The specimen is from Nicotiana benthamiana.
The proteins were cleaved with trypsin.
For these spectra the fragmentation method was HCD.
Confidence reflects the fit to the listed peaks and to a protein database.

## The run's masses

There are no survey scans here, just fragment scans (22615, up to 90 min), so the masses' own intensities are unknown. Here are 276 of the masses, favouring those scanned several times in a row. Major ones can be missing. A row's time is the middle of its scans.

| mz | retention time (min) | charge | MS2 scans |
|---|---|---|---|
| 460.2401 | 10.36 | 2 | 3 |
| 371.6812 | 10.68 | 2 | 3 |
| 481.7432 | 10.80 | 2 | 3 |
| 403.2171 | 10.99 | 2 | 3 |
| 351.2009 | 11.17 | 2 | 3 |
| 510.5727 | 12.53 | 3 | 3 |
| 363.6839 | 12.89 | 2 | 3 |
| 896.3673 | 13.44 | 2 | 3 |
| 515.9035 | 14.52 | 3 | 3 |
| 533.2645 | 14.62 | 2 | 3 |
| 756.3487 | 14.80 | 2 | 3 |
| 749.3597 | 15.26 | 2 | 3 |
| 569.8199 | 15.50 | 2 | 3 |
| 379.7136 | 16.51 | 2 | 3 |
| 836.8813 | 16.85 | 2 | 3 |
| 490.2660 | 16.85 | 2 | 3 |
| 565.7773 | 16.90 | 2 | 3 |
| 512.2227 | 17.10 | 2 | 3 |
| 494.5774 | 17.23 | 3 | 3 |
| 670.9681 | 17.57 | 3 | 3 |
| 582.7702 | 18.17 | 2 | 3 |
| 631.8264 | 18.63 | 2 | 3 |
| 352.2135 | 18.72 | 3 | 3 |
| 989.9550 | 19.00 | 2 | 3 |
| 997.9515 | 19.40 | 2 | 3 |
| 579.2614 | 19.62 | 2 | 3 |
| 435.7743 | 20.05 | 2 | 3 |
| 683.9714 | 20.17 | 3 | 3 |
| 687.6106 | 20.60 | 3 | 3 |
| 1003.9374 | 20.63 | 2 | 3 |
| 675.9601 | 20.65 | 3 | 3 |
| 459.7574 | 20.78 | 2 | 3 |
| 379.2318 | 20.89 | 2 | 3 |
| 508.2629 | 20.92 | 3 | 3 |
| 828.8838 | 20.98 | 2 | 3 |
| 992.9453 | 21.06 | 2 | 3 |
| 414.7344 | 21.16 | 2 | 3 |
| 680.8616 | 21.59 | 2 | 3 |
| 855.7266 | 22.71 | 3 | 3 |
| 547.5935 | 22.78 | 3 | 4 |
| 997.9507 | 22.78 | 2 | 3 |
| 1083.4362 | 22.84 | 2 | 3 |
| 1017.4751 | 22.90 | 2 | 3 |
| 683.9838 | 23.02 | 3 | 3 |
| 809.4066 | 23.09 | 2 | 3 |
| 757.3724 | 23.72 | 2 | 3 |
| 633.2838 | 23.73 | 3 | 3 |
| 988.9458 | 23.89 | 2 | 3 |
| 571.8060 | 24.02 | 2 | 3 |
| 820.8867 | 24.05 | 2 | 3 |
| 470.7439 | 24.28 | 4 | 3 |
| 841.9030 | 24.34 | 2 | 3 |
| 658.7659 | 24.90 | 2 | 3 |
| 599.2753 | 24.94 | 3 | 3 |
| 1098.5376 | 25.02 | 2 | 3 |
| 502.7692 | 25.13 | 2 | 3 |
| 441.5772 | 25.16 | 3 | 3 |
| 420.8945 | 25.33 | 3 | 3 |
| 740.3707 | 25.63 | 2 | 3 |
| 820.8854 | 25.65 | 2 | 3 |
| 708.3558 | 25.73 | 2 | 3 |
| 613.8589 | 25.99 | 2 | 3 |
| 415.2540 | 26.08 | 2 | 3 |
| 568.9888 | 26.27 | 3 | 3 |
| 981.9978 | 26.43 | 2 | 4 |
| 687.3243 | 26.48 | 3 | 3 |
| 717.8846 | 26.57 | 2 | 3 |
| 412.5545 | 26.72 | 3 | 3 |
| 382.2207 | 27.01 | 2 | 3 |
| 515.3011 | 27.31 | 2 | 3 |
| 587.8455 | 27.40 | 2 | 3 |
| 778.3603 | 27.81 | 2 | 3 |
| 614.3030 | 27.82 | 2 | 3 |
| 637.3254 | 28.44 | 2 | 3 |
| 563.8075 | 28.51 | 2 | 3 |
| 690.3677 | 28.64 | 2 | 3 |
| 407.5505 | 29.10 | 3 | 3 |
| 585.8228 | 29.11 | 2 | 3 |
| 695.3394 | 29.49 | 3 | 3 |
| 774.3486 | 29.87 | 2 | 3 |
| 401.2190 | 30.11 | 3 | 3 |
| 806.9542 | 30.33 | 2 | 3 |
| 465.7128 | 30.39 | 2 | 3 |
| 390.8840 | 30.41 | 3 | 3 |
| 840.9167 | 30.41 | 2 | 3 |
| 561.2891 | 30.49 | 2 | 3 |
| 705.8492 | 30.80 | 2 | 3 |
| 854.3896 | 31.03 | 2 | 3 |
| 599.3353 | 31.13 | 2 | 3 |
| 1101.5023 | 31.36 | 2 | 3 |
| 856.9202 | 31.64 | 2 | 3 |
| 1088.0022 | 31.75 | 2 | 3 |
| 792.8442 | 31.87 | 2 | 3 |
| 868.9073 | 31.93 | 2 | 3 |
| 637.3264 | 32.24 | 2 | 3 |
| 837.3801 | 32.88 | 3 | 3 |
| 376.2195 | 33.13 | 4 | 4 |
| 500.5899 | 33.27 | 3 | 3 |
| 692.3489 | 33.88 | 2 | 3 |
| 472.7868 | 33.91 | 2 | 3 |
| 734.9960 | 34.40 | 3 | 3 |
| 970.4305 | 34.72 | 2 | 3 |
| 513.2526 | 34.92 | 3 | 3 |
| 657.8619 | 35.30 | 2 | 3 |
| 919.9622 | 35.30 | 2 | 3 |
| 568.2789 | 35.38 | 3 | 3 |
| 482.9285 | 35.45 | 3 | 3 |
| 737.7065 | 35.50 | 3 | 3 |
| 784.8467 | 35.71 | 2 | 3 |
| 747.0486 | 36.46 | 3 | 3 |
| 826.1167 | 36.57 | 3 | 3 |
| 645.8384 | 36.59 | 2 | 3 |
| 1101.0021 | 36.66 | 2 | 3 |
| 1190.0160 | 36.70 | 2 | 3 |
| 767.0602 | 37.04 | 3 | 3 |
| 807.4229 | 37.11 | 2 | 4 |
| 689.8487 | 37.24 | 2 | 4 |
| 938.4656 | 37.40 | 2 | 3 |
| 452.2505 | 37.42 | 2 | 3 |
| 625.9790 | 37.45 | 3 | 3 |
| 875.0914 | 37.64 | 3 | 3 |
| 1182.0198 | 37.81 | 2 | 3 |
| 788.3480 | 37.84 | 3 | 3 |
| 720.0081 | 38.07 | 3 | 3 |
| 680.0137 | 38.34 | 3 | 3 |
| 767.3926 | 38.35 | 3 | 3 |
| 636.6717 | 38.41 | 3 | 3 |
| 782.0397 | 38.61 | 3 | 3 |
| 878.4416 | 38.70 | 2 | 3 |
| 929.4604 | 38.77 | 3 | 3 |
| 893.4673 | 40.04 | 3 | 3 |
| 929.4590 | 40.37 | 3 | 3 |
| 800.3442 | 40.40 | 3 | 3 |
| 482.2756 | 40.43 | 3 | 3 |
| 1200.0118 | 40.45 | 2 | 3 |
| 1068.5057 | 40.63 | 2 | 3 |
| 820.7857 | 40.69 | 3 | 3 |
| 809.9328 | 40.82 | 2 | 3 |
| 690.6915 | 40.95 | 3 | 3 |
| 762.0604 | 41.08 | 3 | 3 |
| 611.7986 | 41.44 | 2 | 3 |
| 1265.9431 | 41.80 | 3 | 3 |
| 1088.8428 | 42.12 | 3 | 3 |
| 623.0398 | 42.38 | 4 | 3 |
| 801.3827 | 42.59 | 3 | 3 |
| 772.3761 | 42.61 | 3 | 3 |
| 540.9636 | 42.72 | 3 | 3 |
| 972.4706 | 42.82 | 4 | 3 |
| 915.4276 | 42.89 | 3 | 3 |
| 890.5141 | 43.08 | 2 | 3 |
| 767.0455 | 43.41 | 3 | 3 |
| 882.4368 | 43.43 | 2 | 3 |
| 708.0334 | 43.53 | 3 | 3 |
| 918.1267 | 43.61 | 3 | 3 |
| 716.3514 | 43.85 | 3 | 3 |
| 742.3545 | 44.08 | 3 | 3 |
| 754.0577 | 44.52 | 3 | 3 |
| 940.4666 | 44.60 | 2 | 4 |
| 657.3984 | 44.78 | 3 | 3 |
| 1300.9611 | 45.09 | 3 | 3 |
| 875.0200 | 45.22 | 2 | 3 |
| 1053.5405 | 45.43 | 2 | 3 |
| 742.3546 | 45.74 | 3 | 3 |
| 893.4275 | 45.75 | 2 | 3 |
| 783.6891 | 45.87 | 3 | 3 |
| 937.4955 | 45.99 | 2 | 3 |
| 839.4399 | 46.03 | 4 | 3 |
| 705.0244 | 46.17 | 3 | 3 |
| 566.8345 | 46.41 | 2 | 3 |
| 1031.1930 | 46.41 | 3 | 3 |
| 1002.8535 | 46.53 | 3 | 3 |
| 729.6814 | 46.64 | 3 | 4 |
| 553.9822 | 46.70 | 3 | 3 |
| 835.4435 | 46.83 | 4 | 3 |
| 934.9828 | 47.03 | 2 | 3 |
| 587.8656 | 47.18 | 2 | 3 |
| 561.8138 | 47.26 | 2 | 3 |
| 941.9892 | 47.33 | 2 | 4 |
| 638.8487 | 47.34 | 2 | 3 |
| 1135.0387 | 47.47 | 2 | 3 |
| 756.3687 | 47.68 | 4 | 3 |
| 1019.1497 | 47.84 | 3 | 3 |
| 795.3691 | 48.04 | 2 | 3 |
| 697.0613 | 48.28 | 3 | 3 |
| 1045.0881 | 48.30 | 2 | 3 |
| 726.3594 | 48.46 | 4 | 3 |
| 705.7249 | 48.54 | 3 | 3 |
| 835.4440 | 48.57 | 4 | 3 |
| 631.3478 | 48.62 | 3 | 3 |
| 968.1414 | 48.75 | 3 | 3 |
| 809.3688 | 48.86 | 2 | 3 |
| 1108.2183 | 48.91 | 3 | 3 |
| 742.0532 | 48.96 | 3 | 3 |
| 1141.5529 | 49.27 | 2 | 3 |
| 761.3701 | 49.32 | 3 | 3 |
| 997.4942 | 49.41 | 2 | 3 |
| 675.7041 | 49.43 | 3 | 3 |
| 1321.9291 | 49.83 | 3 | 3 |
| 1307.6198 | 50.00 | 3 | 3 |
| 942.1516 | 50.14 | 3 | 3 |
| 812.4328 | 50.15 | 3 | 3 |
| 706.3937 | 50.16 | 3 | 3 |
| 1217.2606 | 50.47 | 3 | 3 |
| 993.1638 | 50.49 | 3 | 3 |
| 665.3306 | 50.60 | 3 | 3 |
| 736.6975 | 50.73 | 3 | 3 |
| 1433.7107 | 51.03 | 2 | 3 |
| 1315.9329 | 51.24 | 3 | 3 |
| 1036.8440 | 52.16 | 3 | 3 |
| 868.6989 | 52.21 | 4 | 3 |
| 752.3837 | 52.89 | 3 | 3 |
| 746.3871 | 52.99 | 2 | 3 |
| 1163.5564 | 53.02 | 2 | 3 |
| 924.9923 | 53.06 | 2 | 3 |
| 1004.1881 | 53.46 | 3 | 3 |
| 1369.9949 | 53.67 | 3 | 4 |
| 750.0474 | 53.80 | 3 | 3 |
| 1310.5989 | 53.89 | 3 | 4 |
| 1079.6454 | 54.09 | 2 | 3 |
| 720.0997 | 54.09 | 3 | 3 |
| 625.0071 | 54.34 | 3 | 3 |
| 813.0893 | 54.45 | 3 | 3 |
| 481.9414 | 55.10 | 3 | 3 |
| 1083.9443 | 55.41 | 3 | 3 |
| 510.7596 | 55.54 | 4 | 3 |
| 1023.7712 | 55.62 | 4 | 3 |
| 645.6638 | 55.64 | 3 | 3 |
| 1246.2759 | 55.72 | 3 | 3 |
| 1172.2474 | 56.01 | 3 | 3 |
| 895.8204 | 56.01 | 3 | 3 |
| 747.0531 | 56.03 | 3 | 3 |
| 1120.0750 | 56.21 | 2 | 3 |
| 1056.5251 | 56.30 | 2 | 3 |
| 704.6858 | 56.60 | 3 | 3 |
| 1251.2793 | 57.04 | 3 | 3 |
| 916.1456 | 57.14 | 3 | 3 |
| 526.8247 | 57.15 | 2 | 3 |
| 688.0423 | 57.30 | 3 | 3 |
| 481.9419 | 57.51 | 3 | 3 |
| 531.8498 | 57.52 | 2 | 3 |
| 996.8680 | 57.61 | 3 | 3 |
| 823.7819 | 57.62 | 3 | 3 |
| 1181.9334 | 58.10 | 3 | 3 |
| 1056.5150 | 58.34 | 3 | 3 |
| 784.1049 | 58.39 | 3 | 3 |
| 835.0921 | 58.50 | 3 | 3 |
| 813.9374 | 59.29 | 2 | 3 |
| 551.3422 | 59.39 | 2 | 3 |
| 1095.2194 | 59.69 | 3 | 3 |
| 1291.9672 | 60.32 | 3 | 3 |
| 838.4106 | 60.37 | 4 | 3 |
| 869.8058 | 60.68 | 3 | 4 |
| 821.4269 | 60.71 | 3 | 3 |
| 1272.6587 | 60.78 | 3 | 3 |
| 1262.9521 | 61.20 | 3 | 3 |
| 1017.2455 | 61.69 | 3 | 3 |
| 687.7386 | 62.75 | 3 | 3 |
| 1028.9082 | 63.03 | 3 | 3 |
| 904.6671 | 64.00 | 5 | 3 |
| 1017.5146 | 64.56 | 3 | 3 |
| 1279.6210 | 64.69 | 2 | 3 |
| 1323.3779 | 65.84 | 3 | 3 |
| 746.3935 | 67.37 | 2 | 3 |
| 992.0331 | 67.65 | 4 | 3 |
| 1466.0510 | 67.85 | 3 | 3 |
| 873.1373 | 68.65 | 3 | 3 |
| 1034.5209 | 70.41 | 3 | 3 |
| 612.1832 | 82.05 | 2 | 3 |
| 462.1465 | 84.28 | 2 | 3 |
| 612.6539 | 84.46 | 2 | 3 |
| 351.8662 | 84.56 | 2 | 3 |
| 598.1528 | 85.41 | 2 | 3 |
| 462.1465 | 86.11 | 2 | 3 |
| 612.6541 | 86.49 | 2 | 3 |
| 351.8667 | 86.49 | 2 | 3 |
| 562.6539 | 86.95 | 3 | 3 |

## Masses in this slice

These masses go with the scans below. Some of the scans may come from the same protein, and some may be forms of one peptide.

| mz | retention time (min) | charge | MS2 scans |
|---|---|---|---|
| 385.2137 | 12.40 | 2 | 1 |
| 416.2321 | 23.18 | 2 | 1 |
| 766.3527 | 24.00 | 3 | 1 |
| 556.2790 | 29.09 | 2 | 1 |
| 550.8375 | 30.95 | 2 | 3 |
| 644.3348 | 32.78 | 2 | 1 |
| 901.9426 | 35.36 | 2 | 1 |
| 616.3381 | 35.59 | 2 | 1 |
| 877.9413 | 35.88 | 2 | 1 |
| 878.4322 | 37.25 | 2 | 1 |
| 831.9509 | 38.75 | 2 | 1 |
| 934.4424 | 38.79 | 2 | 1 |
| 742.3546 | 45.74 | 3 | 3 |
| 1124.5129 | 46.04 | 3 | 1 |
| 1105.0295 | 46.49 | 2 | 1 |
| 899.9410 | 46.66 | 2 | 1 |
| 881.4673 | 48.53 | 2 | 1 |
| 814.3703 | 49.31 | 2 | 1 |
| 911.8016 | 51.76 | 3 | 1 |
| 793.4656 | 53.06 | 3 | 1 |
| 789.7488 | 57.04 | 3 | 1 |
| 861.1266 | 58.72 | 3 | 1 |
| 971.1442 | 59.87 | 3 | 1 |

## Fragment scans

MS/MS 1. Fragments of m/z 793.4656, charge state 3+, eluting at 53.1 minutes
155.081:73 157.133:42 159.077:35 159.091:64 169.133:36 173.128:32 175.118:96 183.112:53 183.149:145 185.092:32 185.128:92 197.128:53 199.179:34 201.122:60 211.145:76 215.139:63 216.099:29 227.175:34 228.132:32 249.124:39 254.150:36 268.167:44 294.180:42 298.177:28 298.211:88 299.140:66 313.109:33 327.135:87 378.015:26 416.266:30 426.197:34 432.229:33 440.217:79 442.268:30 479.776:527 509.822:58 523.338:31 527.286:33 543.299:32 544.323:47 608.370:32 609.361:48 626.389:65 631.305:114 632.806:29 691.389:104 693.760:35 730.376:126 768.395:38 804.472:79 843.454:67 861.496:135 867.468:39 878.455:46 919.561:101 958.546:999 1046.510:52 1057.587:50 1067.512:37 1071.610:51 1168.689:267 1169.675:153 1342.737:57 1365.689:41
Likeliest peptide: LAILNTPLTVSSPIPGLFQQLR (high)
Source protein: Uncharacterized protein LOC104234896 (LOC104234896, A0A1U7XK25, Nicotiana sylvestris)
What each peak is:
y1: 175.12
y3: 416.27
y4: 544.32
y5: 691.39
y6: 804.47
y7: 861.50
y8: 958.55
y8^2: 479.78
y9: 1071.61
y10: 1168.69
y12: 1342.74
b2: 185.13
b3: 298.21
b6: 626.39
y4-NH3: 527.29
b6-H2O: 608.37
b6-NH3: 609.36
b9-H2O: 919.56
a2: 157.13
internal PG: 155.08
internal TV-CO: 173.13
internal TV-H2O: 183.11
internal PL-CO: 183.15
internal SP: 185.09
internal LT-H2O: 197.13
internal IL-CO: 199.18
internal TV: 201.12
internal PL: 211.15
internal LT: 215.14
internal NT: 216.10
internal IL: 227.18
internal LN: 228.13
internal IPG: 268.17
internal SPI: 298.18
internal ILNT: 442.27

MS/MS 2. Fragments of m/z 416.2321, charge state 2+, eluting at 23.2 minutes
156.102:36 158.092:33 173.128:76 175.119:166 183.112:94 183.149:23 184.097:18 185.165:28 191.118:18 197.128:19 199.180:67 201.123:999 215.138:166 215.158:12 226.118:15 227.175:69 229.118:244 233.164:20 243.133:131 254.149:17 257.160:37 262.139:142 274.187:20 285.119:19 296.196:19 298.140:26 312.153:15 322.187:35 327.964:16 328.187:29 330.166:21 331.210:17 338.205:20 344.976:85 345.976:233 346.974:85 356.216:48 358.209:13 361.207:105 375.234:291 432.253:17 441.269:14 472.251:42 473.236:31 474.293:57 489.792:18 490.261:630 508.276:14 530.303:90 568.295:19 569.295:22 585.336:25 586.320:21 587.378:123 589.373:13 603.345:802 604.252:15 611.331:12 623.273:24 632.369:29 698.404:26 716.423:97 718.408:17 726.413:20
Likeliest peptide: DLIDTVR (high)
Source protein: diaminopimelate decarboxylase (LOC104226168, A0A1U7WQ51, Nicotiana sylvestris)
What each peak is:
y1: 175.12
y2: 274.19
y3: 375.23
y4: 490.26
y5: 603.35
y6: 716.42
b2: 229.12
y1-NH3: 158.09
y2-NH3: 257.16
y3-NH3: 358.21
y4-H2O: 472.25
y4-NH3: 473.24
y5-H2O: 585.34
y5-NH3: 586.32
a2: 201.12
internal LI-CO: 199.18
internal LI: 227.18
internal IDT-H2O: 312.15
internal IDT: 330.17

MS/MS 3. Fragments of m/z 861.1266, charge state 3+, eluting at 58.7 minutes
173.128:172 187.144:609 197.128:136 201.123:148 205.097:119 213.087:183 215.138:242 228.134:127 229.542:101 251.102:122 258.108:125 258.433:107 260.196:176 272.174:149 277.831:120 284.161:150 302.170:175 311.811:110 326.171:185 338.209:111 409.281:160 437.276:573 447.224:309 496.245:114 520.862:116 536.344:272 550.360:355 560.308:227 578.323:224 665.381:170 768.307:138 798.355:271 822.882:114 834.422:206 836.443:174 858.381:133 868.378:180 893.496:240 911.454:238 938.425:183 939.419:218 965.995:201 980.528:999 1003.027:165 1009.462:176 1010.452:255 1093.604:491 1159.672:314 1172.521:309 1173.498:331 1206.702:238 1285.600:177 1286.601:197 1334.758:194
Likeliest peptide: TLSYLPDLSQEQLLSEVEYLLK (high)
Source protein: Ribulose bisphosphate carboxylase small subunit, chloroplastic 1 (RBCS1, P69250, Nicotiana sylvestris)
What each peak is:
y2: 260.20
y3^2: 187.14
y4: 536.34
y5: 665.38
y7: 893.50
y8: 980.53
y9: 1093.60
y10: 1206.70
y11: 1334.76
b2: 215.14
b3: 302.17
b5: 578.32
b2-H2O: 197.13
b3-H2O: 284.16
b4-H2O: 447.22
b5-H2O: 560.31
internal LS-CO: 173.13
internal LS: 201.12
internal PD: 213.09
internal SY: 251.10
internal QE: 258.11
internal LPD: 326.17

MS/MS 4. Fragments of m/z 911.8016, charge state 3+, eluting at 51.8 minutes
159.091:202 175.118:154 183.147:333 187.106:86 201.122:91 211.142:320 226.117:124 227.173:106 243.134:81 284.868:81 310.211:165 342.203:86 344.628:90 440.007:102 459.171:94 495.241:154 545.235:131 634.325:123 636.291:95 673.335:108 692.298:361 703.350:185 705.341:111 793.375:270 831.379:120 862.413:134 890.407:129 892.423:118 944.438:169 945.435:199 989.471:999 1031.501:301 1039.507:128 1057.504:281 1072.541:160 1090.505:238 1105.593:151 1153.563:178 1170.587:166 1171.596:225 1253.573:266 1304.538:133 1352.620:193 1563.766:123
Likeliest peptide: LLMDNVEELLPIVYTPTVGEAC(cam)QK with an M+1 precursor (fairly high)
Source protein: Malic enzyme (LOC104223107, A0A1U7WDN8, Nicotiana sylvestris)
What each peak is:
y6: 692.30
y8: 892.42
y9: 989.47
y9^2: 495.24
y10: 1090.51
y11: 1253.57
y12: 1352.62
b2: 227.17
b8: 944.44
b9: 1057.50
b10: 1170.59
b9-H2O: 1039.51
b10-NH3: 1153.56
internal PIV: 310.21
b8 isotope: 945.44
b10 isotope: 1171.60

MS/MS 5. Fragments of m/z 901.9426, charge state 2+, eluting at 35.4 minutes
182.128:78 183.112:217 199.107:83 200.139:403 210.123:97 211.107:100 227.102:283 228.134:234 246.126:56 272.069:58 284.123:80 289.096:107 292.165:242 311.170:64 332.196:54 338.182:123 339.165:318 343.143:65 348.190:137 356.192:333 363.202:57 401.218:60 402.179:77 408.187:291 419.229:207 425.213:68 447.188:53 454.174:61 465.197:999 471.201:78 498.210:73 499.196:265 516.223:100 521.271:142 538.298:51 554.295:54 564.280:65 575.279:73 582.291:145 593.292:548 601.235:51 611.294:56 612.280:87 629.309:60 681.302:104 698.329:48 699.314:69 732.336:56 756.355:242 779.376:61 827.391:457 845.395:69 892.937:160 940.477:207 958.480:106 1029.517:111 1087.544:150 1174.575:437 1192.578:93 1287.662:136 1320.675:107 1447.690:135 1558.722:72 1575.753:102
Likeliest peptide: QVQC(cam)ISFIAYKPEGY (high)
Source protein: Ribulose bisphosphate carboxylase small subunit, chloroplastic 1 (RBCS1, P69250, Nicotiana sylvestris) (or a close relative)
What each peak is:
y4: 465.20
y5: 593.29
y6: 756.36
y7: 827.39
y8: 940.48
y9: 1087.54
y10: 1174.58
y11: 1287.66
y12: 1447.69
y13: 1575.75
b2: 228.13
b3: 356.19
b4: 516.22
b5: 629.31
y4-H2O: 447.19
y5-H2O: 575.28
y13-NH3: 1558.72
y13-H2O^2: 779.38
b2-H2O: 210.12
b2-NH3: 211.11
b3-H2O: 338.18
b3-NH3: 339.17
b4-H2O: 498.21
b4-NH3: 499.20
b5-H2O: 611.29
b5-NH3: 612.28
b6-H2O: 698.33
b6-NH3: 699.31
b7-H2O: 845.40
b8-H2O: 958.48
b9-H2O: 1029.52
b10-H2O: 1192.58
b11-H2O: 1320.68
a2: 200.14
parent-H2O^2: 892.94
internal PE-CO: 199.11
internal PE: 227.10
internal PEG: 284.12
internal QC(cam): 289.10
internal YK: 292.17
internal FIA: 332.20
internal ISF: 348.19
internal AYK: 363.20
internal QC(cam)I: 402.18
internal SFIA: 419.23

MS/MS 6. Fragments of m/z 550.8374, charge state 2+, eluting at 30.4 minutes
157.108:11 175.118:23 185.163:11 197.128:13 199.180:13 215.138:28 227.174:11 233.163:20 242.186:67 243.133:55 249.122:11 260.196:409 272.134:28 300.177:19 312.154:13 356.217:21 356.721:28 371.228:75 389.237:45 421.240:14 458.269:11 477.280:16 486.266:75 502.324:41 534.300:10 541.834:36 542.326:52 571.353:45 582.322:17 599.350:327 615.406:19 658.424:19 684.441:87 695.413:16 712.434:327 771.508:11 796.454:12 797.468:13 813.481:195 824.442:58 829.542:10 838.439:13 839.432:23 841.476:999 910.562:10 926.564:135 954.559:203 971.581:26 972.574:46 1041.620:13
Likeliest peptide: LSRELELLK (low)
Source protein: Uncharacterized protein LOC104221659 (LOC104221659, A0A1U7VXF7, Nicotiana sylvestris), if the peptide is right
What each peak is:
y2: 260.20
y4: 502.32
y5: 615.41
b4: 486.27
b5: 599.35
b5^2: 300.18
b7: 841.48
b7^2: 421.24
b8: 954.56
y2-H2O: 242.19
b5-NH3: 582.32
b7-NH3: 824.44
a4: 458.27
a5: 571.35
a7: 813.48
a8: 926.56
parent-H2O^2: 541.83
parent-NH3^2: 542.33
internal LL-CO: 199.18
internal EL-CO: 215.14
internal LL: 227.17
internal EL: 243.13
internal LEL: 356.22

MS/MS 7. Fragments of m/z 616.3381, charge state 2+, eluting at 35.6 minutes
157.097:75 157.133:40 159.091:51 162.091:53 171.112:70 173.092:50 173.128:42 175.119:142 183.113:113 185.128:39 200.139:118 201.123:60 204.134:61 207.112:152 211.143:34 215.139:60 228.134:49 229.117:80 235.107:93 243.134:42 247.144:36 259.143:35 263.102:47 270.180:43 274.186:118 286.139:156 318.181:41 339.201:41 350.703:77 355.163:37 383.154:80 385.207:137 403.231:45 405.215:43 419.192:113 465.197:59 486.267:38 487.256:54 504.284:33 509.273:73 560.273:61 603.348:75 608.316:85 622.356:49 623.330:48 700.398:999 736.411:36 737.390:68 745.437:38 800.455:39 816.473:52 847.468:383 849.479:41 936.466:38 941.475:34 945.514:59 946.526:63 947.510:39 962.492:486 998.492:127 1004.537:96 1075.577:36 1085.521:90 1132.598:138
Likeliest peptide: VGIDFPSIEVR (high)
Source protein: PDR-type ACB transporter (NbPDR2a, A0A0H5AWB5, Nicotiana benthamiana)
What each peak is:
y1: 175.12
y2: 274.19
y3: 403.23
y5: 603.35
y6: 700.40
y6^2: 350.70
y7: 847.47
y8: 962.49
y9: 1075.58
y10: 1132.60
b2: 157.10
b3: 270.18
b4: 385.21
internal GI: 171.11
internal SI-CO: 173.13
internal SI-H2O: 183.11
internal SI: 201.12
internal IE-CO: 215.14
internal ID: 229.12
internal DF-CO: 235.11
internal IE: 243.13
internal DF: 263.10
internal GID: 286.14

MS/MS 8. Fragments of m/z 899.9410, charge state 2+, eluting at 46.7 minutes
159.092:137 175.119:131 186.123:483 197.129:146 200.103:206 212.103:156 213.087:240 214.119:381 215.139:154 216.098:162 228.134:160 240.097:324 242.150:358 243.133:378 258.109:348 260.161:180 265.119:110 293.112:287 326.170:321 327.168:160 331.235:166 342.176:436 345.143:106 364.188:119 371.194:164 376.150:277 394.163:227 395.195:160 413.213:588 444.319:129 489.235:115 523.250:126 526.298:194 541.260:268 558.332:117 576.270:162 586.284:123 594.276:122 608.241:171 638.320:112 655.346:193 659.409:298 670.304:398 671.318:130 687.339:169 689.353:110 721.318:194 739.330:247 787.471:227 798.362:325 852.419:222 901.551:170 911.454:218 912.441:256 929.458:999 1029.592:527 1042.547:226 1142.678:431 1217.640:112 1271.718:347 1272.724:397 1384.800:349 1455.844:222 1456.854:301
Likeliest peptide: YETLSYLPDLSQEQL (fairly high)
Source protein: Ribulose bisphosphate carboxylase small subunit, chloroplastic 1 (RBCS1, P69250, Nicotiana sylvestris)
What each peak is:
y2: 260.16
y8: 929.46
y9: 1042.55
b2: 293.11
b3: 394.16
b5: 594.28
y2-H2O: 242.15
y2-NH3: 243.13
y3-H2O: 371.19
y5-H2O: 586.28
y8-H2O: 911.45
y8-NH3: 912.44
b3-H2O: 376.15
b4-H2O: 489.24
b5-H2O: 576.27
b6-H2O: 739.33
b7-H2O: 852.42
a2: 265.12
internal LPD: 326.17
internal SQE: 345.14
internal LSY: 364.19
internal PDLSQ: 541.26
internal PDLSQE: 670.30

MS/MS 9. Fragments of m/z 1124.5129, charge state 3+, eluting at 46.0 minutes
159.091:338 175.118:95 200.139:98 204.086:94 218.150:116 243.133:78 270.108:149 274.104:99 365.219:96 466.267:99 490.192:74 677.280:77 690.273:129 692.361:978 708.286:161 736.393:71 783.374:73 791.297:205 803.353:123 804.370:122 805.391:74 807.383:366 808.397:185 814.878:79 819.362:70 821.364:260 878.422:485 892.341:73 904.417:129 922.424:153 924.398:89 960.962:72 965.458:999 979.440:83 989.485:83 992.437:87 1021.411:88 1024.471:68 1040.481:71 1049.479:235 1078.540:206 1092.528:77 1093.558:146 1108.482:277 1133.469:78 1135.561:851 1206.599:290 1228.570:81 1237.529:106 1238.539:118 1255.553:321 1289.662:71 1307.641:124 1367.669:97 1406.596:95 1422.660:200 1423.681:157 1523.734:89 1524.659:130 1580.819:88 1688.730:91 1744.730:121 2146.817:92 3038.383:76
Likeliest peptide: none found

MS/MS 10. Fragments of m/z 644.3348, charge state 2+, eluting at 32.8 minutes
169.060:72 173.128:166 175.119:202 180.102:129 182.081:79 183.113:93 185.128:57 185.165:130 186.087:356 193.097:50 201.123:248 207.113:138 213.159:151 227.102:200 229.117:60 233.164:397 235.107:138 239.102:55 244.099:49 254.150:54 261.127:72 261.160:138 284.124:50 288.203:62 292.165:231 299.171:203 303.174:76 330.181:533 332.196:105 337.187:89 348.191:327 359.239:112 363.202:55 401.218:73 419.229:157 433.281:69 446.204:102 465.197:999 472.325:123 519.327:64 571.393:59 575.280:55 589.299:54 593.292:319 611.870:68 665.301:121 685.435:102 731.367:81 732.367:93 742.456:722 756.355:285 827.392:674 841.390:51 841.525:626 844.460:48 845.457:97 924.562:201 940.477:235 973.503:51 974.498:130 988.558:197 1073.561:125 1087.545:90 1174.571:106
Compared with scan 5, this peptide measures about 515.22 Da lighter. Shared peaks include that scan's y4, y5, y6, y7, y8, y9 and y10.
Likeliest peptide: ISFIAYKPEGY (high)
Source protein: Ribulose bisphosphate carboxylase small subunit, chloroplastic 1 (RBCS1, P69250, Nicotiana sylvestris) (or a close relative)
What each peak is:
y1: 182.08
y2: 239.10
y4: 465.20
y5: 593.29
y6: 756.36
y7: 827.39
y8: 940.48
y9: 1087.55
y10: 1174.57
b2: 201.12
b3: 348.19
y5-H2O: 575.28
b2-H2O: 183.11
b3-H2O: 330.18
a2: 173.13
internal PEG: 284.12
internal FIA: 332.20
internal AYK: 363.20
internal SFIA: 419.23

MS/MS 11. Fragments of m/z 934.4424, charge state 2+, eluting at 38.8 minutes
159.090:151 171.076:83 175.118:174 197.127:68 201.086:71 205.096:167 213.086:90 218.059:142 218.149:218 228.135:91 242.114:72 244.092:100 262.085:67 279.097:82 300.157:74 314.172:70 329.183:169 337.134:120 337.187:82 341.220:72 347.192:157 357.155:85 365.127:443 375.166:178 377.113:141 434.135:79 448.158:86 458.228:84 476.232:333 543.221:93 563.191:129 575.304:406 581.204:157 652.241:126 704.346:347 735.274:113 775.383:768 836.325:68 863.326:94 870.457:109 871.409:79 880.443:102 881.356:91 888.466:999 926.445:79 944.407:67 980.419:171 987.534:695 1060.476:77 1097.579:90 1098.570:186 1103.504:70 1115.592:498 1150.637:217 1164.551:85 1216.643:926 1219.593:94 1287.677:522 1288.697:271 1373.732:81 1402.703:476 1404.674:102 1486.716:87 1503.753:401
Likeliest peptide: FGC(cam)TDATQVLAEVEEAK (high)
Source protein: Ribulose bisphosphate carboxylase small subunit, chloroplastic 1 (RBCS1, P69250, Nicotiana sylvestris) (or a close relative)
What each peak is:
y2: 218.15
y3: 347.19
y4: 476.23
y5: 575.30
y6: 704.35
y7: 775.38
y8: 888.47
y9: 987.53
y10: 1115.59
y11: 1216.64
y12: 1287.68
y13: 1402.70
y14: 1503.75
b2: 205.10
b3: 365.13
b5: 581.20
b6: 652.24
b8: 881.36
b9: 980.42
y3-H2O: 329.18
y4-H2O: 458.23
y8-H2O: 870.46
y10-H2O: 1097.58
y10-NH3: 1098.57
y14-NH3: 1486.72
b5-H2O: 563.19
b7-H2O: 735.27
b8-H2O: 863.33
a3: 337.13
internal AE: 201.09
internal GC(cam): 218.06
internal QV: 228.14
internal C(cam)T: 262.09
internal AEV: 300.16
internal LAE: 314.17
internal QVL: 341.22
internal C(cam)TD: 377.11
internal GC(cam)TD: 434.14

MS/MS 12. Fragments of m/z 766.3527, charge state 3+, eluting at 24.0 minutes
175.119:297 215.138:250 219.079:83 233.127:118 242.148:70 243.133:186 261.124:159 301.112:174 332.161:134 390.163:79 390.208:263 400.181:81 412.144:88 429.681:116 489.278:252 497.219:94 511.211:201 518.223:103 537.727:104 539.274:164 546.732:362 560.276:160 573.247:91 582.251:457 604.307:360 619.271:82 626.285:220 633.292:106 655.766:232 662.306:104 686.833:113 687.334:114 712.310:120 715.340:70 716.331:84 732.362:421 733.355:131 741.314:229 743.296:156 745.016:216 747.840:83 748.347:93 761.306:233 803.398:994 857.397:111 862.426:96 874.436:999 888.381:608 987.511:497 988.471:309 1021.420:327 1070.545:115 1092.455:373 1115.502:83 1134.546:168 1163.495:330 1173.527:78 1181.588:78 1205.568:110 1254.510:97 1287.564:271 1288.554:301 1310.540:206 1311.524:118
Likeliest peptide: ADRDESSPYAAM(ox)LAAQDVSQR (high)
Source protein: 40S ribosomal protein S14-2 (LOC104234655, A0A1U7X6S8, Nicotiana sylvestris)
What each peak is:
y1: 175.12
y3: 390.21
y4: 489.28
y5: 604.31
y6: 732.36
y7: 803.40
y8: 874.44
y9: 987.51
y10: 1134.55
b7: 761.31
b8^2: 429.68
b9: 1021.42
b9^2: 511.21
b10: 1092.46
b10^2: 546.73
b11: 1163.50
b11^2: 582.25
b12: 1310.54
b12^2: 655.77
b13^2: 712.31
y6-NH3: 715.34
b7-H2O: 743.30
b10-H2O^2: 537.73
b11-H2O^2: 573.25
parent-CH4SO^3: 745.02
internal AM(ox): 219.08
internal PY-CO: 233.13
internal PY: 261.12
internal PYA: 332.16

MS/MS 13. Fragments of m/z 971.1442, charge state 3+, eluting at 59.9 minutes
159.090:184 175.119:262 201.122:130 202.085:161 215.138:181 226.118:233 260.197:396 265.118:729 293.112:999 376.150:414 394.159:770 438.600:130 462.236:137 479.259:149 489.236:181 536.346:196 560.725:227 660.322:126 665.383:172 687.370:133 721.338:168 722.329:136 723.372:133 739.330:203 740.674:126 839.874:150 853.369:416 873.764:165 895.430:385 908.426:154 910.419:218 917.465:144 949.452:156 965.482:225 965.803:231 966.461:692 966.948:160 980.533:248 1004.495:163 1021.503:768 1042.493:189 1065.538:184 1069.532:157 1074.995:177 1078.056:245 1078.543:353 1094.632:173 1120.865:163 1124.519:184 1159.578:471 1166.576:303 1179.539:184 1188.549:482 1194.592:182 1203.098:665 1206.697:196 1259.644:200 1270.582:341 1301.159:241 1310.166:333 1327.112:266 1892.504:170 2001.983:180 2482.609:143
Likeliest peptide: YETLSYLPDLSQEQLLSEVEYLLK and a calcium ion in place of two protons (+37.947 Da), position not fixed by the fragments (low)
Source protein: Ribulose bisphosphate carboxylase small subunit, chloroplastic 1 (RBCS1, P69250, Nicotiana sylvestris), if the peptide is right
What each peak is:
y2: 260.20
y4: 536.35
y5: 665.38
y8: 980.53
y10: 1206.70
y17^2: 1021.50
y18^2: 1078.06
y19^2: 1159.58
y20^2: 1203.10
y21^2: 1259.64
y22^2: 1310.17
b2: 293.11
b3: 394.16
y18-NH3^2: 1069.53
y20-NH3^2: 1194.59
y22-H2O^2: 1301.16
b3-H2O: 376.15
b4-H2O: 489.24
b6-H2O: 739.33
b8-H2O: 949.45
a2: 265.12
parent-NH3^3: 965.48
internal LS: 201.12
internal TL: 215.14

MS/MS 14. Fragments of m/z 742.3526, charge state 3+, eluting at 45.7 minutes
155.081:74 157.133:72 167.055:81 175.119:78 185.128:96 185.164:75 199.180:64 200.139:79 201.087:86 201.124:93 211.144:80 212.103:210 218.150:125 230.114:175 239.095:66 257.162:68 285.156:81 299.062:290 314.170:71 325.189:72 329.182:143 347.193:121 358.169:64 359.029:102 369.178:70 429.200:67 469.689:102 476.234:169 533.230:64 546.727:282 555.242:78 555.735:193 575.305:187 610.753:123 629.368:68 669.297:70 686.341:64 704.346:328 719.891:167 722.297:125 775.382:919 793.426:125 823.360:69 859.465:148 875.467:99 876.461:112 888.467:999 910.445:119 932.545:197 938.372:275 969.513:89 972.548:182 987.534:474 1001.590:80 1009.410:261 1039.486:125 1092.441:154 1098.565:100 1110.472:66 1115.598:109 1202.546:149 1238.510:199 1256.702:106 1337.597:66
Compared with scan 11, this peptide measures about 357.17 Da heavier. The peaks in common include that scan's y3, y4, y5, y6, y7, y8, y9 and y10. Moved by the same mass: scan 11's b3 to 722.30 (b6 here), b5 to 938.37 (b8 here), b6 to 1009.41 (b9 here), b8 to 1238.51 (b11 here), b9 to 1337.60 (b12 here).
Likeliest peptide: LPM(ox)FGC(cam)TDATQVLAEVEEAK (high)
Source protein: Ribulose bisphosphate carboxylase small subunit, chloroplastic 1 (RBCS1, P69250, Nicotiana sylvestris) (or a close relative)
What each peak is:
y2: 218.15
y3: 347.19
y4: 476.23
y5: 575.31
y6: 704.35
y7: 775.38
y8: 888.47
y9: 987.53
y10: 1115.60
b2: 211.14
b6: 722.30
b7: 823.36
b8: 938.37
b9: 1009.41
b10: 1110.47
b11: 1238.51
b12: 1337.60
y2-H2O: 200.14
y2-NH3: 201.12
y3-H2O: 329.18
y6-H2O: 686.34
y9-H2O: 969.51
y10-NH3: 1098.57
b10-H2O: 1092.44
internal LA-CO: 157.13
internal LA: 185.13
internal AE: 201.09
internal TQ-H2O: 212.10
internal TQ: 230.11
internal LAE: 314.17
internal AEVE: 429.20

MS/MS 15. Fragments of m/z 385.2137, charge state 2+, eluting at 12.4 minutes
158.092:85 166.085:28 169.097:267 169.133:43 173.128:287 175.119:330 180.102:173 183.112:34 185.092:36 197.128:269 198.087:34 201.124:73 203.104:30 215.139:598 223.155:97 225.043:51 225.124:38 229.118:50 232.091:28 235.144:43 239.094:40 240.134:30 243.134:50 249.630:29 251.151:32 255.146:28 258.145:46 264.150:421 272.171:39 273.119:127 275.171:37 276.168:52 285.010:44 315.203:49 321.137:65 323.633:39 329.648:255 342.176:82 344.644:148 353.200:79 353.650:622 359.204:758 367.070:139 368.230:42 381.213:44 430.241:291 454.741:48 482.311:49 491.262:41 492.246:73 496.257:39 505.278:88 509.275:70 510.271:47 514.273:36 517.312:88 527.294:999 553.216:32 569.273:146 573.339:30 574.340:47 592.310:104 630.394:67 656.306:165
Likeliest peptide: ELPAPSR (fairly high)
Source protein: diaminopimelate decarboxylase (LOC104226168, A0A1U7WQ51, Nicotiana sylvestris)
What each peak is:
y1: 175.12
y3: 359.20
y4: 430.24
y5: 527.29
y5^2: 264.15
b2: 243.13
y1-NH3: 158.09
y3-NH3: 342.18
y5-NH3: 510.27
y5-H2O^2: 255.15
b2-H2O: 225.12
a2: 215.14
internal PA: 169.10
internal PS: 185.09

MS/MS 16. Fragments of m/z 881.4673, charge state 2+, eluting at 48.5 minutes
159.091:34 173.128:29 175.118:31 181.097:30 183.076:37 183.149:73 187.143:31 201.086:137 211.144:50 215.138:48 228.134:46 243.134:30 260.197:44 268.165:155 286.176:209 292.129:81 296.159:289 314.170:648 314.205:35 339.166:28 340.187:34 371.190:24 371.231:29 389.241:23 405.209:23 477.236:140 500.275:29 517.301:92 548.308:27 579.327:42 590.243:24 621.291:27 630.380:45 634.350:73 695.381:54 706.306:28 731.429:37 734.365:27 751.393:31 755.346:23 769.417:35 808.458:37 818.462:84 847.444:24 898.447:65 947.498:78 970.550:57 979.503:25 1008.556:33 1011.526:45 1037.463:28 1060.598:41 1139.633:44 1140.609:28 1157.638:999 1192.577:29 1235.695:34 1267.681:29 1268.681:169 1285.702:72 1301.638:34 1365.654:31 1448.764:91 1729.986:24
Likeliest peptide: (ac)-GTLYQPLESTIQELK (high)
Source protein: Omega-hydroxypalmitate O-feruloyl transferase (LOC104241380, A0A1U7XYC0, Nicotiana sylvestris)
What each peak is:
y2: 260.20
y3: 389.24
y4: 517.30
y5: 630.38
y6: 731.43
y7: 818.46
y8: 947.50
y9: 1060.60
y10: 1157.64
y10^2: 579.33
y11: 1285.70
y12: 1448.76
b2: 201.09
b3: 314.17
b4: 477.24
y3-H2O: 371.23
y4-NH3: 500.28
y10-H2O: 1139.63
y10-NH3: 1140.61
y11-H2O: 1267.68
y11-NH3: 1268.68
y11-H2O^2: 634.35
b2-H2O: 183.08
b3-H2O: 296.16
a3: 286.18
internal PL-CO: 183.15
internal TL-CO: 187.14
internal PL: 211.14
internal TL: 215.14
internal LE: 243.13
internal YQ: 292.13
internal PLE: 340.19
internal IQE: 371.19

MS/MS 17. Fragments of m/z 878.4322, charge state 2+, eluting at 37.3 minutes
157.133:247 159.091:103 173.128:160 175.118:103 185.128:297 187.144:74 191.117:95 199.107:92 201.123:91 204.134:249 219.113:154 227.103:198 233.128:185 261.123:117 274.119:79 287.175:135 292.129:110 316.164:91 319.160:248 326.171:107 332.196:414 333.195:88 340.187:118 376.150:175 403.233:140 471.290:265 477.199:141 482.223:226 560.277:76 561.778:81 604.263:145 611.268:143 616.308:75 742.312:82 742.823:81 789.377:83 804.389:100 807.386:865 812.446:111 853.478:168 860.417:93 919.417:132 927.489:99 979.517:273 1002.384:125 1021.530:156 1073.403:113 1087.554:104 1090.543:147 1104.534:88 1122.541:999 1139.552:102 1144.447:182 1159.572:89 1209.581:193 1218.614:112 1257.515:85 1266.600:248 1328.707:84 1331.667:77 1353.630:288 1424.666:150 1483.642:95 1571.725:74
Likeliest peptide: AIFASGSPFAPVEYN(deam)GK (high)
Source protein: Malic enzyme (LOC104223107, A0A1U7WDN8, Nicotiana sylvestris)
What each peak is:
y2: 204.13
y3: 319.16
y4: 482.22
y5: 611.27
y7: 807.39
y10: 1122.54
y10^2: 561.78
y11: 1209.58
y12: 1266.60
y13: 1353.63
y14: 1424.67
y15: 1571.73
b2: 185.13
b3: 332.20
b4: 403.23
y7-H2O: 789.38
y10-H2O: 1104.53
b7-H2O: 616.31
a2: 157.13
internal FA-CO: 191.12
internal FA: 219.11
internal PFA: 316.16
internal PVE: 326.17
internal PVEYN(deam): 604.26

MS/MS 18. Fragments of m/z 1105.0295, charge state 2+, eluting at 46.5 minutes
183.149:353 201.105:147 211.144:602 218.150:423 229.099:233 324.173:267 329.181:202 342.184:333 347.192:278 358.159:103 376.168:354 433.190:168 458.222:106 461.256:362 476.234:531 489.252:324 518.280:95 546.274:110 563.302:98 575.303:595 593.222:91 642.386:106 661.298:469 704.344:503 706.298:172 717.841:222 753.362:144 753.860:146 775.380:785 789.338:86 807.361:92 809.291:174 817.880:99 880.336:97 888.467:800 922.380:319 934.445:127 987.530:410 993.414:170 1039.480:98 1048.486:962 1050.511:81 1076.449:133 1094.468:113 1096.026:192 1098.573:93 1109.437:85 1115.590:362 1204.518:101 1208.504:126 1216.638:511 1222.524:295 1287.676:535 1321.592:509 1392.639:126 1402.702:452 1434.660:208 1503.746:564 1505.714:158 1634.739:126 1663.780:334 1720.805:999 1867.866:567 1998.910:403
Compared with scan 14, the neutral mass is about 15.99 Da lighter. The peaks in common include that scan's y3, y4, y5, y6, y7, y8, y9 and y10. Moved by the same mass: scan 14's b6 to 706.30, b8 to 922.38, b9 to 993.41, b10 to 1094.47, b11 to 1222.52.
Likeliest peptide: LPMFGC(cam)TDATQVLAEVEEAK (high)
Source protein: Ribulose bisphosphate carboxylase small subunit, chloroplastic 1 (RBCS1, P69250, Nicotiana sylvestris) (or a close relative)
What each peak is:
y2: 218.15
y3: 347.19
y4: 476.23
y5: 575.30
y6: 704.34
y7: 775.38
y8: 888.47
y9: 987.53
y10: 1115.59
y11: 1216.64
y12: 1287.68
y13: 1402.70
y14: 1503.75
y15: 1663.78
y16: 1720.81
y17: 1867.87
y17^2: 934.45
y18: 1998.91
y19^2: 1048.49
b2: 211.14
b3: 342.18
b4: 489.25
b5: 546.27
b6: 706.30
b8: 922.38
b9: 993.41
b10: 1094.47
b11: 1222.52
b12: 1321.59
b13: 1434.66
b14: 1505.71
b15: 1634.74
y3-H2O: 329.18
y4-H2O: 458.22
y10-NH3: 1098.57
y19-H2O^2: 1039.48
b3-H2O: 324.17
b7-H2O: 789.34
b10-H2O: 1076.45
b11-H2O: 1204.52
a2: 183.15
a4: 461.26
a5: 518.28
parent-H2O^2: 1096.03
internal PM-CO: 201.11
internal PM: 229.10
internal EVE: 358.16
internal PMF: 376.17
internal PMFG: 433.19
internal PMFGC(cam): 593.22

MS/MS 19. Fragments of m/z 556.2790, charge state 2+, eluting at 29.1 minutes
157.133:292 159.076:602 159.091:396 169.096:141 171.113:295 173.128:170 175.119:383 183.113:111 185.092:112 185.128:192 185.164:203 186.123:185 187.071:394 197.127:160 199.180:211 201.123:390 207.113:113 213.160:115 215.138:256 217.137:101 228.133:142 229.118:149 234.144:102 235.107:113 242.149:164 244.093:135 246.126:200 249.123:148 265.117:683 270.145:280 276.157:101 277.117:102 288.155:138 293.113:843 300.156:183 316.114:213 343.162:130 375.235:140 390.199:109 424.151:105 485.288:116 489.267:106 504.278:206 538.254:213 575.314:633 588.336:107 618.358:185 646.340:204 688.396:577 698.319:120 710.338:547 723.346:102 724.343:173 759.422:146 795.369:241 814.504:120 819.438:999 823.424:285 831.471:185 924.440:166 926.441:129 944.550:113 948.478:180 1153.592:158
Likeliest peptide: YEMLAELSR (high)
Source protein: PDR-type ACB transporter (NbPDR2a, A0A0H5AWB5, Nicotiana benthamiana)
What each peak is:
y1: 175.12
y3: 375.24
y4: 504.28
y5: 575.31
y6: 688.40
y7: 819.44
y8: 948.48
b2: 293.11
b3: 424.15
a2: 265.12

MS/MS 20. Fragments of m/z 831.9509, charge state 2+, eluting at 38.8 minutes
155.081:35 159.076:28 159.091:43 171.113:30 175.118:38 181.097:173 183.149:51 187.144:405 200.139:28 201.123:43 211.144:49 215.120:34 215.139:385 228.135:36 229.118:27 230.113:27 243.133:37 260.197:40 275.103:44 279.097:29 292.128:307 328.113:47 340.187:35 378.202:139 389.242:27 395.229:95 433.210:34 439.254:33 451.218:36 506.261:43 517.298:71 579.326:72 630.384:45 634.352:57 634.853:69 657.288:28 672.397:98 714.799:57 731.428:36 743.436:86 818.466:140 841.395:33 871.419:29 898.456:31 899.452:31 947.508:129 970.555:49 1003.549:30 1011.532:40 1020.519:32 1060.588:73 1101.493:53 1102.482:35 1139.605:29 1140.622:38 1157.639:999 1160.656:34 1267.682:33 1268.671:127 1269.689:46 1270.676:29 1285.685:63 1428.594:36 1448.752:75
Relative to scan 16, this peptide measures about 99.03 Da lighter. Recurring here: scan 16's y6, y7, y8, y9, y10, y10^2, y11 and y12. Shifted by that mass: scan 16's b3 to 215.14 (b2 here), b4 to 378.20 (b3 here).
Likeliest peptide: TLYQPLESTIQELK (high)
Source protein: Omega-hydroxypalmitate O-feruloyl transferase (LOC104241380, A0A1U7XYC0, Nicotiana sylvestris)
What each peak is:
y2: 260.20
y3: 389.24
y4: 517.30
y5: 630.38
y6: 731.43
y7: 818.47
y8: 947.51
y9: 1060.59
y10: 1157.64
y10^2: 579.33
y11: 1285.69
y12: 1448.75
b2: 215.14
b3: 378.20
b4: 506.26
y10-NH3: 1140.62
y11-H2O: 1267.68
y11-NH3: 1268.67
y11-H2O^2: 634.35
a2: 187.14
internal PL-CO: 183.15
internal PL: 211.14
internal LE: 243.13
internal YQ: 292.13
internal PLE: 340.19
y11-H2O^2 isotope: 634.85

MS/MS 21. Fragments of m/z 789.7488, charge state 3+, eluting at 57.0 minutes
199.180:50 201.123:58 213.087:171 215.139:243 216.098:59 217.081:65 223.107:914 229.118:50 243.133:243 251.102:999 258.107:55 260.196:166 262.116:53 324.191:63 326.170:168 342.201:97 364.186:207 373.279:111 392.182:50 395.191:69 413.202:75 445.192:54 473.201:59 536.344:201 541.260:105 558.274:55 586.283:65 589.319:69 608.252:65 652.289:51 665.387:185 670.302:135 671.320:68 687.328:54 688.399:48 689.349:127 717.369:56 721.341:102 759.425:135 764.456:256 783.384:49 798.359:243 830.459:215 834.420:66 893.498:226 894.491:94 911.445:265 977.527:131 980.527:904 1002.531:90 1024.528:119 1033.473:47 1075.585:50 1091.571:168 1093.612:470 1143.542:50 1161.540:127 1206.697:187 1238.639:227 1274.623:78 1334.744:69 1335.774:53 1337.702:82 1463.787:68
Relative to scan 3, the neutral mass is about 214.13 Da lighter. Shared peaks include that scan's y2, y4, y5, y7, y8, y9, y10 and y11. Moved by the same mass: that scan's b5 to 364.19 (b3 here).
Likeliest peptide: SYLPDLSQEQLLSEVEYLLK (high)
Source protein: Ribulose bisphosphate carboxylase small subunit, chloroplastic 1 (RBCS1, P69250, Nicotiana sylvestris)
What each peak is:
y2: 260.20
y3: 373.28
y4: 536.34
y5: 665.39
y6: 764.46
y7: 893.50
y8: 980.53
y9: 1093.61
y10: 1206.70
y11: 1334.74
y12: 1463.79
y17^2: 1002.53
b2: 251.10
b3: 364.19
b6: 689.35
b9: 1033.47
b10: 1161.54
b11: 1274.62
y5-H2O^2: 324.19
a2: 223.11
internal LS: 201.12
internal PD: 213.09
internal SQ: 216.10
internal SE: 217.08
internal DL: 229.12
internal QE: 258.11
internal LPD: 326.17
internal VEY: 392.18
internal PDLS: 413.20
internal SEVE: 445.19
internal SQEQ: 473.20
internal PDLSQ: 541.26
internal PDLSQE: 670.30

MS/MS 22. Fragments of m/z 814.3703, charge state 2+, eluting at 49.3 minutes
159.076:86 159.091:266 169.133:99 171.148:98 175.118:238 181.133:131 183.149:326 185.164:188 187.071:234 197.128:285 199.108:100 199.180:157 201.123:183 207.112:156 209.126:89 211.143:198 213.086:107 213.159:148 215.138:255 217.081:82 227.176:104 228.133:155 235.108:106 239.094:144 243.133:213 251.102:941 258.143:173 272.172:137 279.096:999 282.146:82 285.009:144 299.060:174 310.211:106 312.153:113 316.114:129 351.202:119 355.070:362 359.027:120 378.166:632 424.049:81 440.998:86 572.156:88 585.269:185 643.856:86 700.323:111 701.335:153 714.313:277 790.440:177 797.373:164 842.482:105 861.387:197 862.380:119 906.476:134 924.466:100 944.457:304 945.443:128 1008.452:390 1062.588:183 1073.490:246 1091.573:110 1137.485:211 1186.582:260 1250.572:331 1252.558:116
Likeliest peptide: DYVLEFFESM(ox)GFK (high)
Source protein: PDR-type ACB transporter (NbPDR2a, A0A0H5AWB5, Nicotiana benthamiana)
What each peak is:
y3: 351.20
y5: 585.27
y6: 714.31
y7: 861.39
y8: 1008.45
y9: 1137.49
y10: 1250.57
b2: 279.10
b3: 378.17
y9-CH4SO: 1073.49
y10-CH4SO: 1186.58
a2: 251.10

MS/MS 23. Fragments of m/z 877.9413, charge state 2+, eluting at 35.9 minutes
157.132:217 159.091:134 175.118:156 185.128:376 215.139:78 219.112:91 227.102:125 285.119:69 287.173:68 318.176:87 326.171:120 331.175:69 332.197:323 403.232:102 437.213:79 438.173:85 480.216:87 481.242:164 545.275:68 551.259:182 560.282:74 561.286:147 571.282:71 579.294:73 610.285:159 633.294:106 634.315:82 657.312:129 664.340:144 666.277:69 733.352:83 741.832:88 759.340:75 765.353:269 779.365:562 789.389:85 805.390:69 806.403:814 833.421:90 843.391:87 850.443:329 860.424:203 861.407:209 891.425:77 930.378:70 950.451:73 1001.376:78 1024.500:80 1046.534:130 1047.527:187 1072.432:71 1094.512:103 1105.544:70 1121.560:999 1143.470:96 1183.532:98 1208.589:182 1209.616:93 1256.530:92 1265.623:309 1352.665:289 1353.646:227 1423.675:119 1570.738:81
Against scan 17, the neutral mass is about 0.98 Da lighter. The peaks in common include scan 17's b2, b3 and b4. Moved by the same mass: that scan's y3 to 318.18, y4 to 481.24, y5 to 610.29, y7 to 806.40, y10 to 1121.56.
Likeliest peptide: AIFASGSPFAPVEYNGK (high)
Source protein: Malic enzyme (LOC104223107, A0A1U7WDN8, Nicotiana sylvestris)
What each peak is:
y3: 318.18
y4: 481.24
y5: 610.29
y7: 806.40
y9: 1024.50
y10: 1121.56
y10^2: 561.29
y11: 1208.59
y12: 1265.62
y13: 1352.67
y14: 1423.68
y15: 1570.74
b2: 185.13
b3: 332.20
b4: 403.23
b7: 634.32
b11: 1046.53
y7-NH3: 789.39
y16-H2O^2: 833.42
b9-H2O: 860.42
a2: 157.13
internal FA: 219.11
internal PVE: 326.17

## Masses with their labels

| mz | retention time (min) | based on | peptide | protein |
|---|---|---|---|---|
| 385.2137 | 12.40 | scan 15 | ELPAPSR | diaminopimelate decarboxylase (A0A1U7WQ51) |
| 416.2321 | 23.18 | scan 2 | DLIDTVR | diaminopimelate decarboxylase (A0A1U7WQ51) |
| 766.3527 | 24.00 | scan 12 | ADRDESSPYAAM(ox)LAAQDVSQR | 40S ribosomal protein S14-2 (A0A1U7X6S8) |
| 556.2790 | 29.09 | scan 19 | YEMLAELSR | NbPDR2a |
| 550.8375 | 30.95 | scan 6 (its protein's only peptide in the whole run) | LSRELELLK (uncertain) | Uncharacterized protein LOC104221659 (A0A1U7VXF7), if the peptide is right (rests on one peptide) |
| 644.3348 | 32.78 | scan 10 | ISFIAYKPEGY | RBCS1 (or a close relative) |
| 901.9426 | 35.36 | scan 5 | QVQC(cam)ISFIAYKPEGY | RBCS1 (or a close relative) |
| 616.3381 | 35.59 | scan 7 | VGIDFPSIEVR | NbPDR2a |
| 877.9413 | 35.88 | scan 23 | AIFASGSPFAPVEYNGK | Malic enzyme (A0A1U7WDN8) |
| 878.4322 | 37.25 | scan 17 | AIFASGSPFAPVEYN(deam)GK | Malic enzyme (A0A1U7WDN8) |
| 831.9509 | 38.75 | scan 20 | TLYQPLESTIQELK | Omega-hydroxypalmitate O-feruloyl transferase (A0A1U7XYC0) |
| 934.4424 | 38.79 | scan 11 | FGC(cam)TDATQVLAEVEEAK | RBCS1 (or a close relative) |
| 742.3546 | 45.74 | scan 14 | LPM(ox)FGC(cam)TDATQVLAEVEEAK | RBCS1 (or a close relative) |
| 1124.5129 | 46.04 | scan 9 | unknown | - |
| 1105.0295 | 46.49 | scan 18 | LPMFGC(cam)TDATQVLAEVEEAK | RBCS1 (or a close relative) |
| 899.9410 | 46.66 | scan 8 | YETLSYLPDLSQEQL | RBCS1 |
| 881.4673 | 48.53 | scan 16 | (ac)-GTLYQPLESTIQELK | Omega-hydroxypalmitate O-feruloyl transferase (A0A1U7XYC0) |
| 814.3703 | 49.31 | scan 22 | DYVLEFFESM(ox)GFK | NbPDR2a |
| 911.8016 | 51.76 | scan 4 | LLMDNVEELLPIVYTPTVGEAC(cam)QK with an M+1 precursor | Malic enzyme (A0A1U7WDN8) |
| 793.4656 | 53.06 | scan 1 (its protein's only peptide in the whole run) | LAILNTPLTVSSPIPGLFQQLR | Uncharacterized protein LOC104234896 (A0A1U7XK25) (rests on one peptide) |
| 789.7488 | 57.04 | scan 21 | SYLPDLSQEQLLSEVEYLLK | RBCS1 |
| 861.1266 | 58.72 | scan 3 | TLSYLPDLSQEQLLSEVEYLLK | RBCS1 |
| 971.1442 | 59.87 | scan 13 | YETLSYLPDLSQEQLLSEVEYLLK plus a calcium ion in place of two protons (+37.947 Da), site not determined (only a guess) | RBCS1, if the peptide is right |

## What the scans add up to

- Scans 2 and 15: 2 peptides of diaminopimelate decarboxylase (LOC104226168, A0A1U7WQ51, Nicotiana sylvestris). These scans cover residues 317-323 and 418-424 of its 480 residues.
- Scans 3, 5, 8, 10, 11, 14, 18 and 21: 7 peptides of Ribulose bisphosphate carboxylase small subunit, chloroplastic 1 (RBCS1, P69250, Nicotiana sylvestris). These scans cover residues 69-92, 129-148 and 166-180 of its 180 residues. 4 of the peptides could also come from a close relative. Scan 13 may belong here too.
- Scans 4, 17 and 23: 2 peptides of Malic enzyme (LOC104223107, A0A1U7WDN8, Nicotiana sylvestris). These scans cover residues 177-200 and 518-534 of its 642 residues.
- Scans 7, 19 and 22: 3 peptides of PDR-type ACB transporter (NbPDR2a, A0A0H5AWB5, Nicotiana benthamiana). These scans cover residues 123-133, 273-281 and 423-435 of its 1436 residues.
- Scans 16 and 20: 2 peptides of Omega-hydroxypalmitate O-feruloyl transferase (LOC104241380, A0A1U7XYC0, Nicotiana sylvestris). These scans cover residues 2-16 of its 455 residues.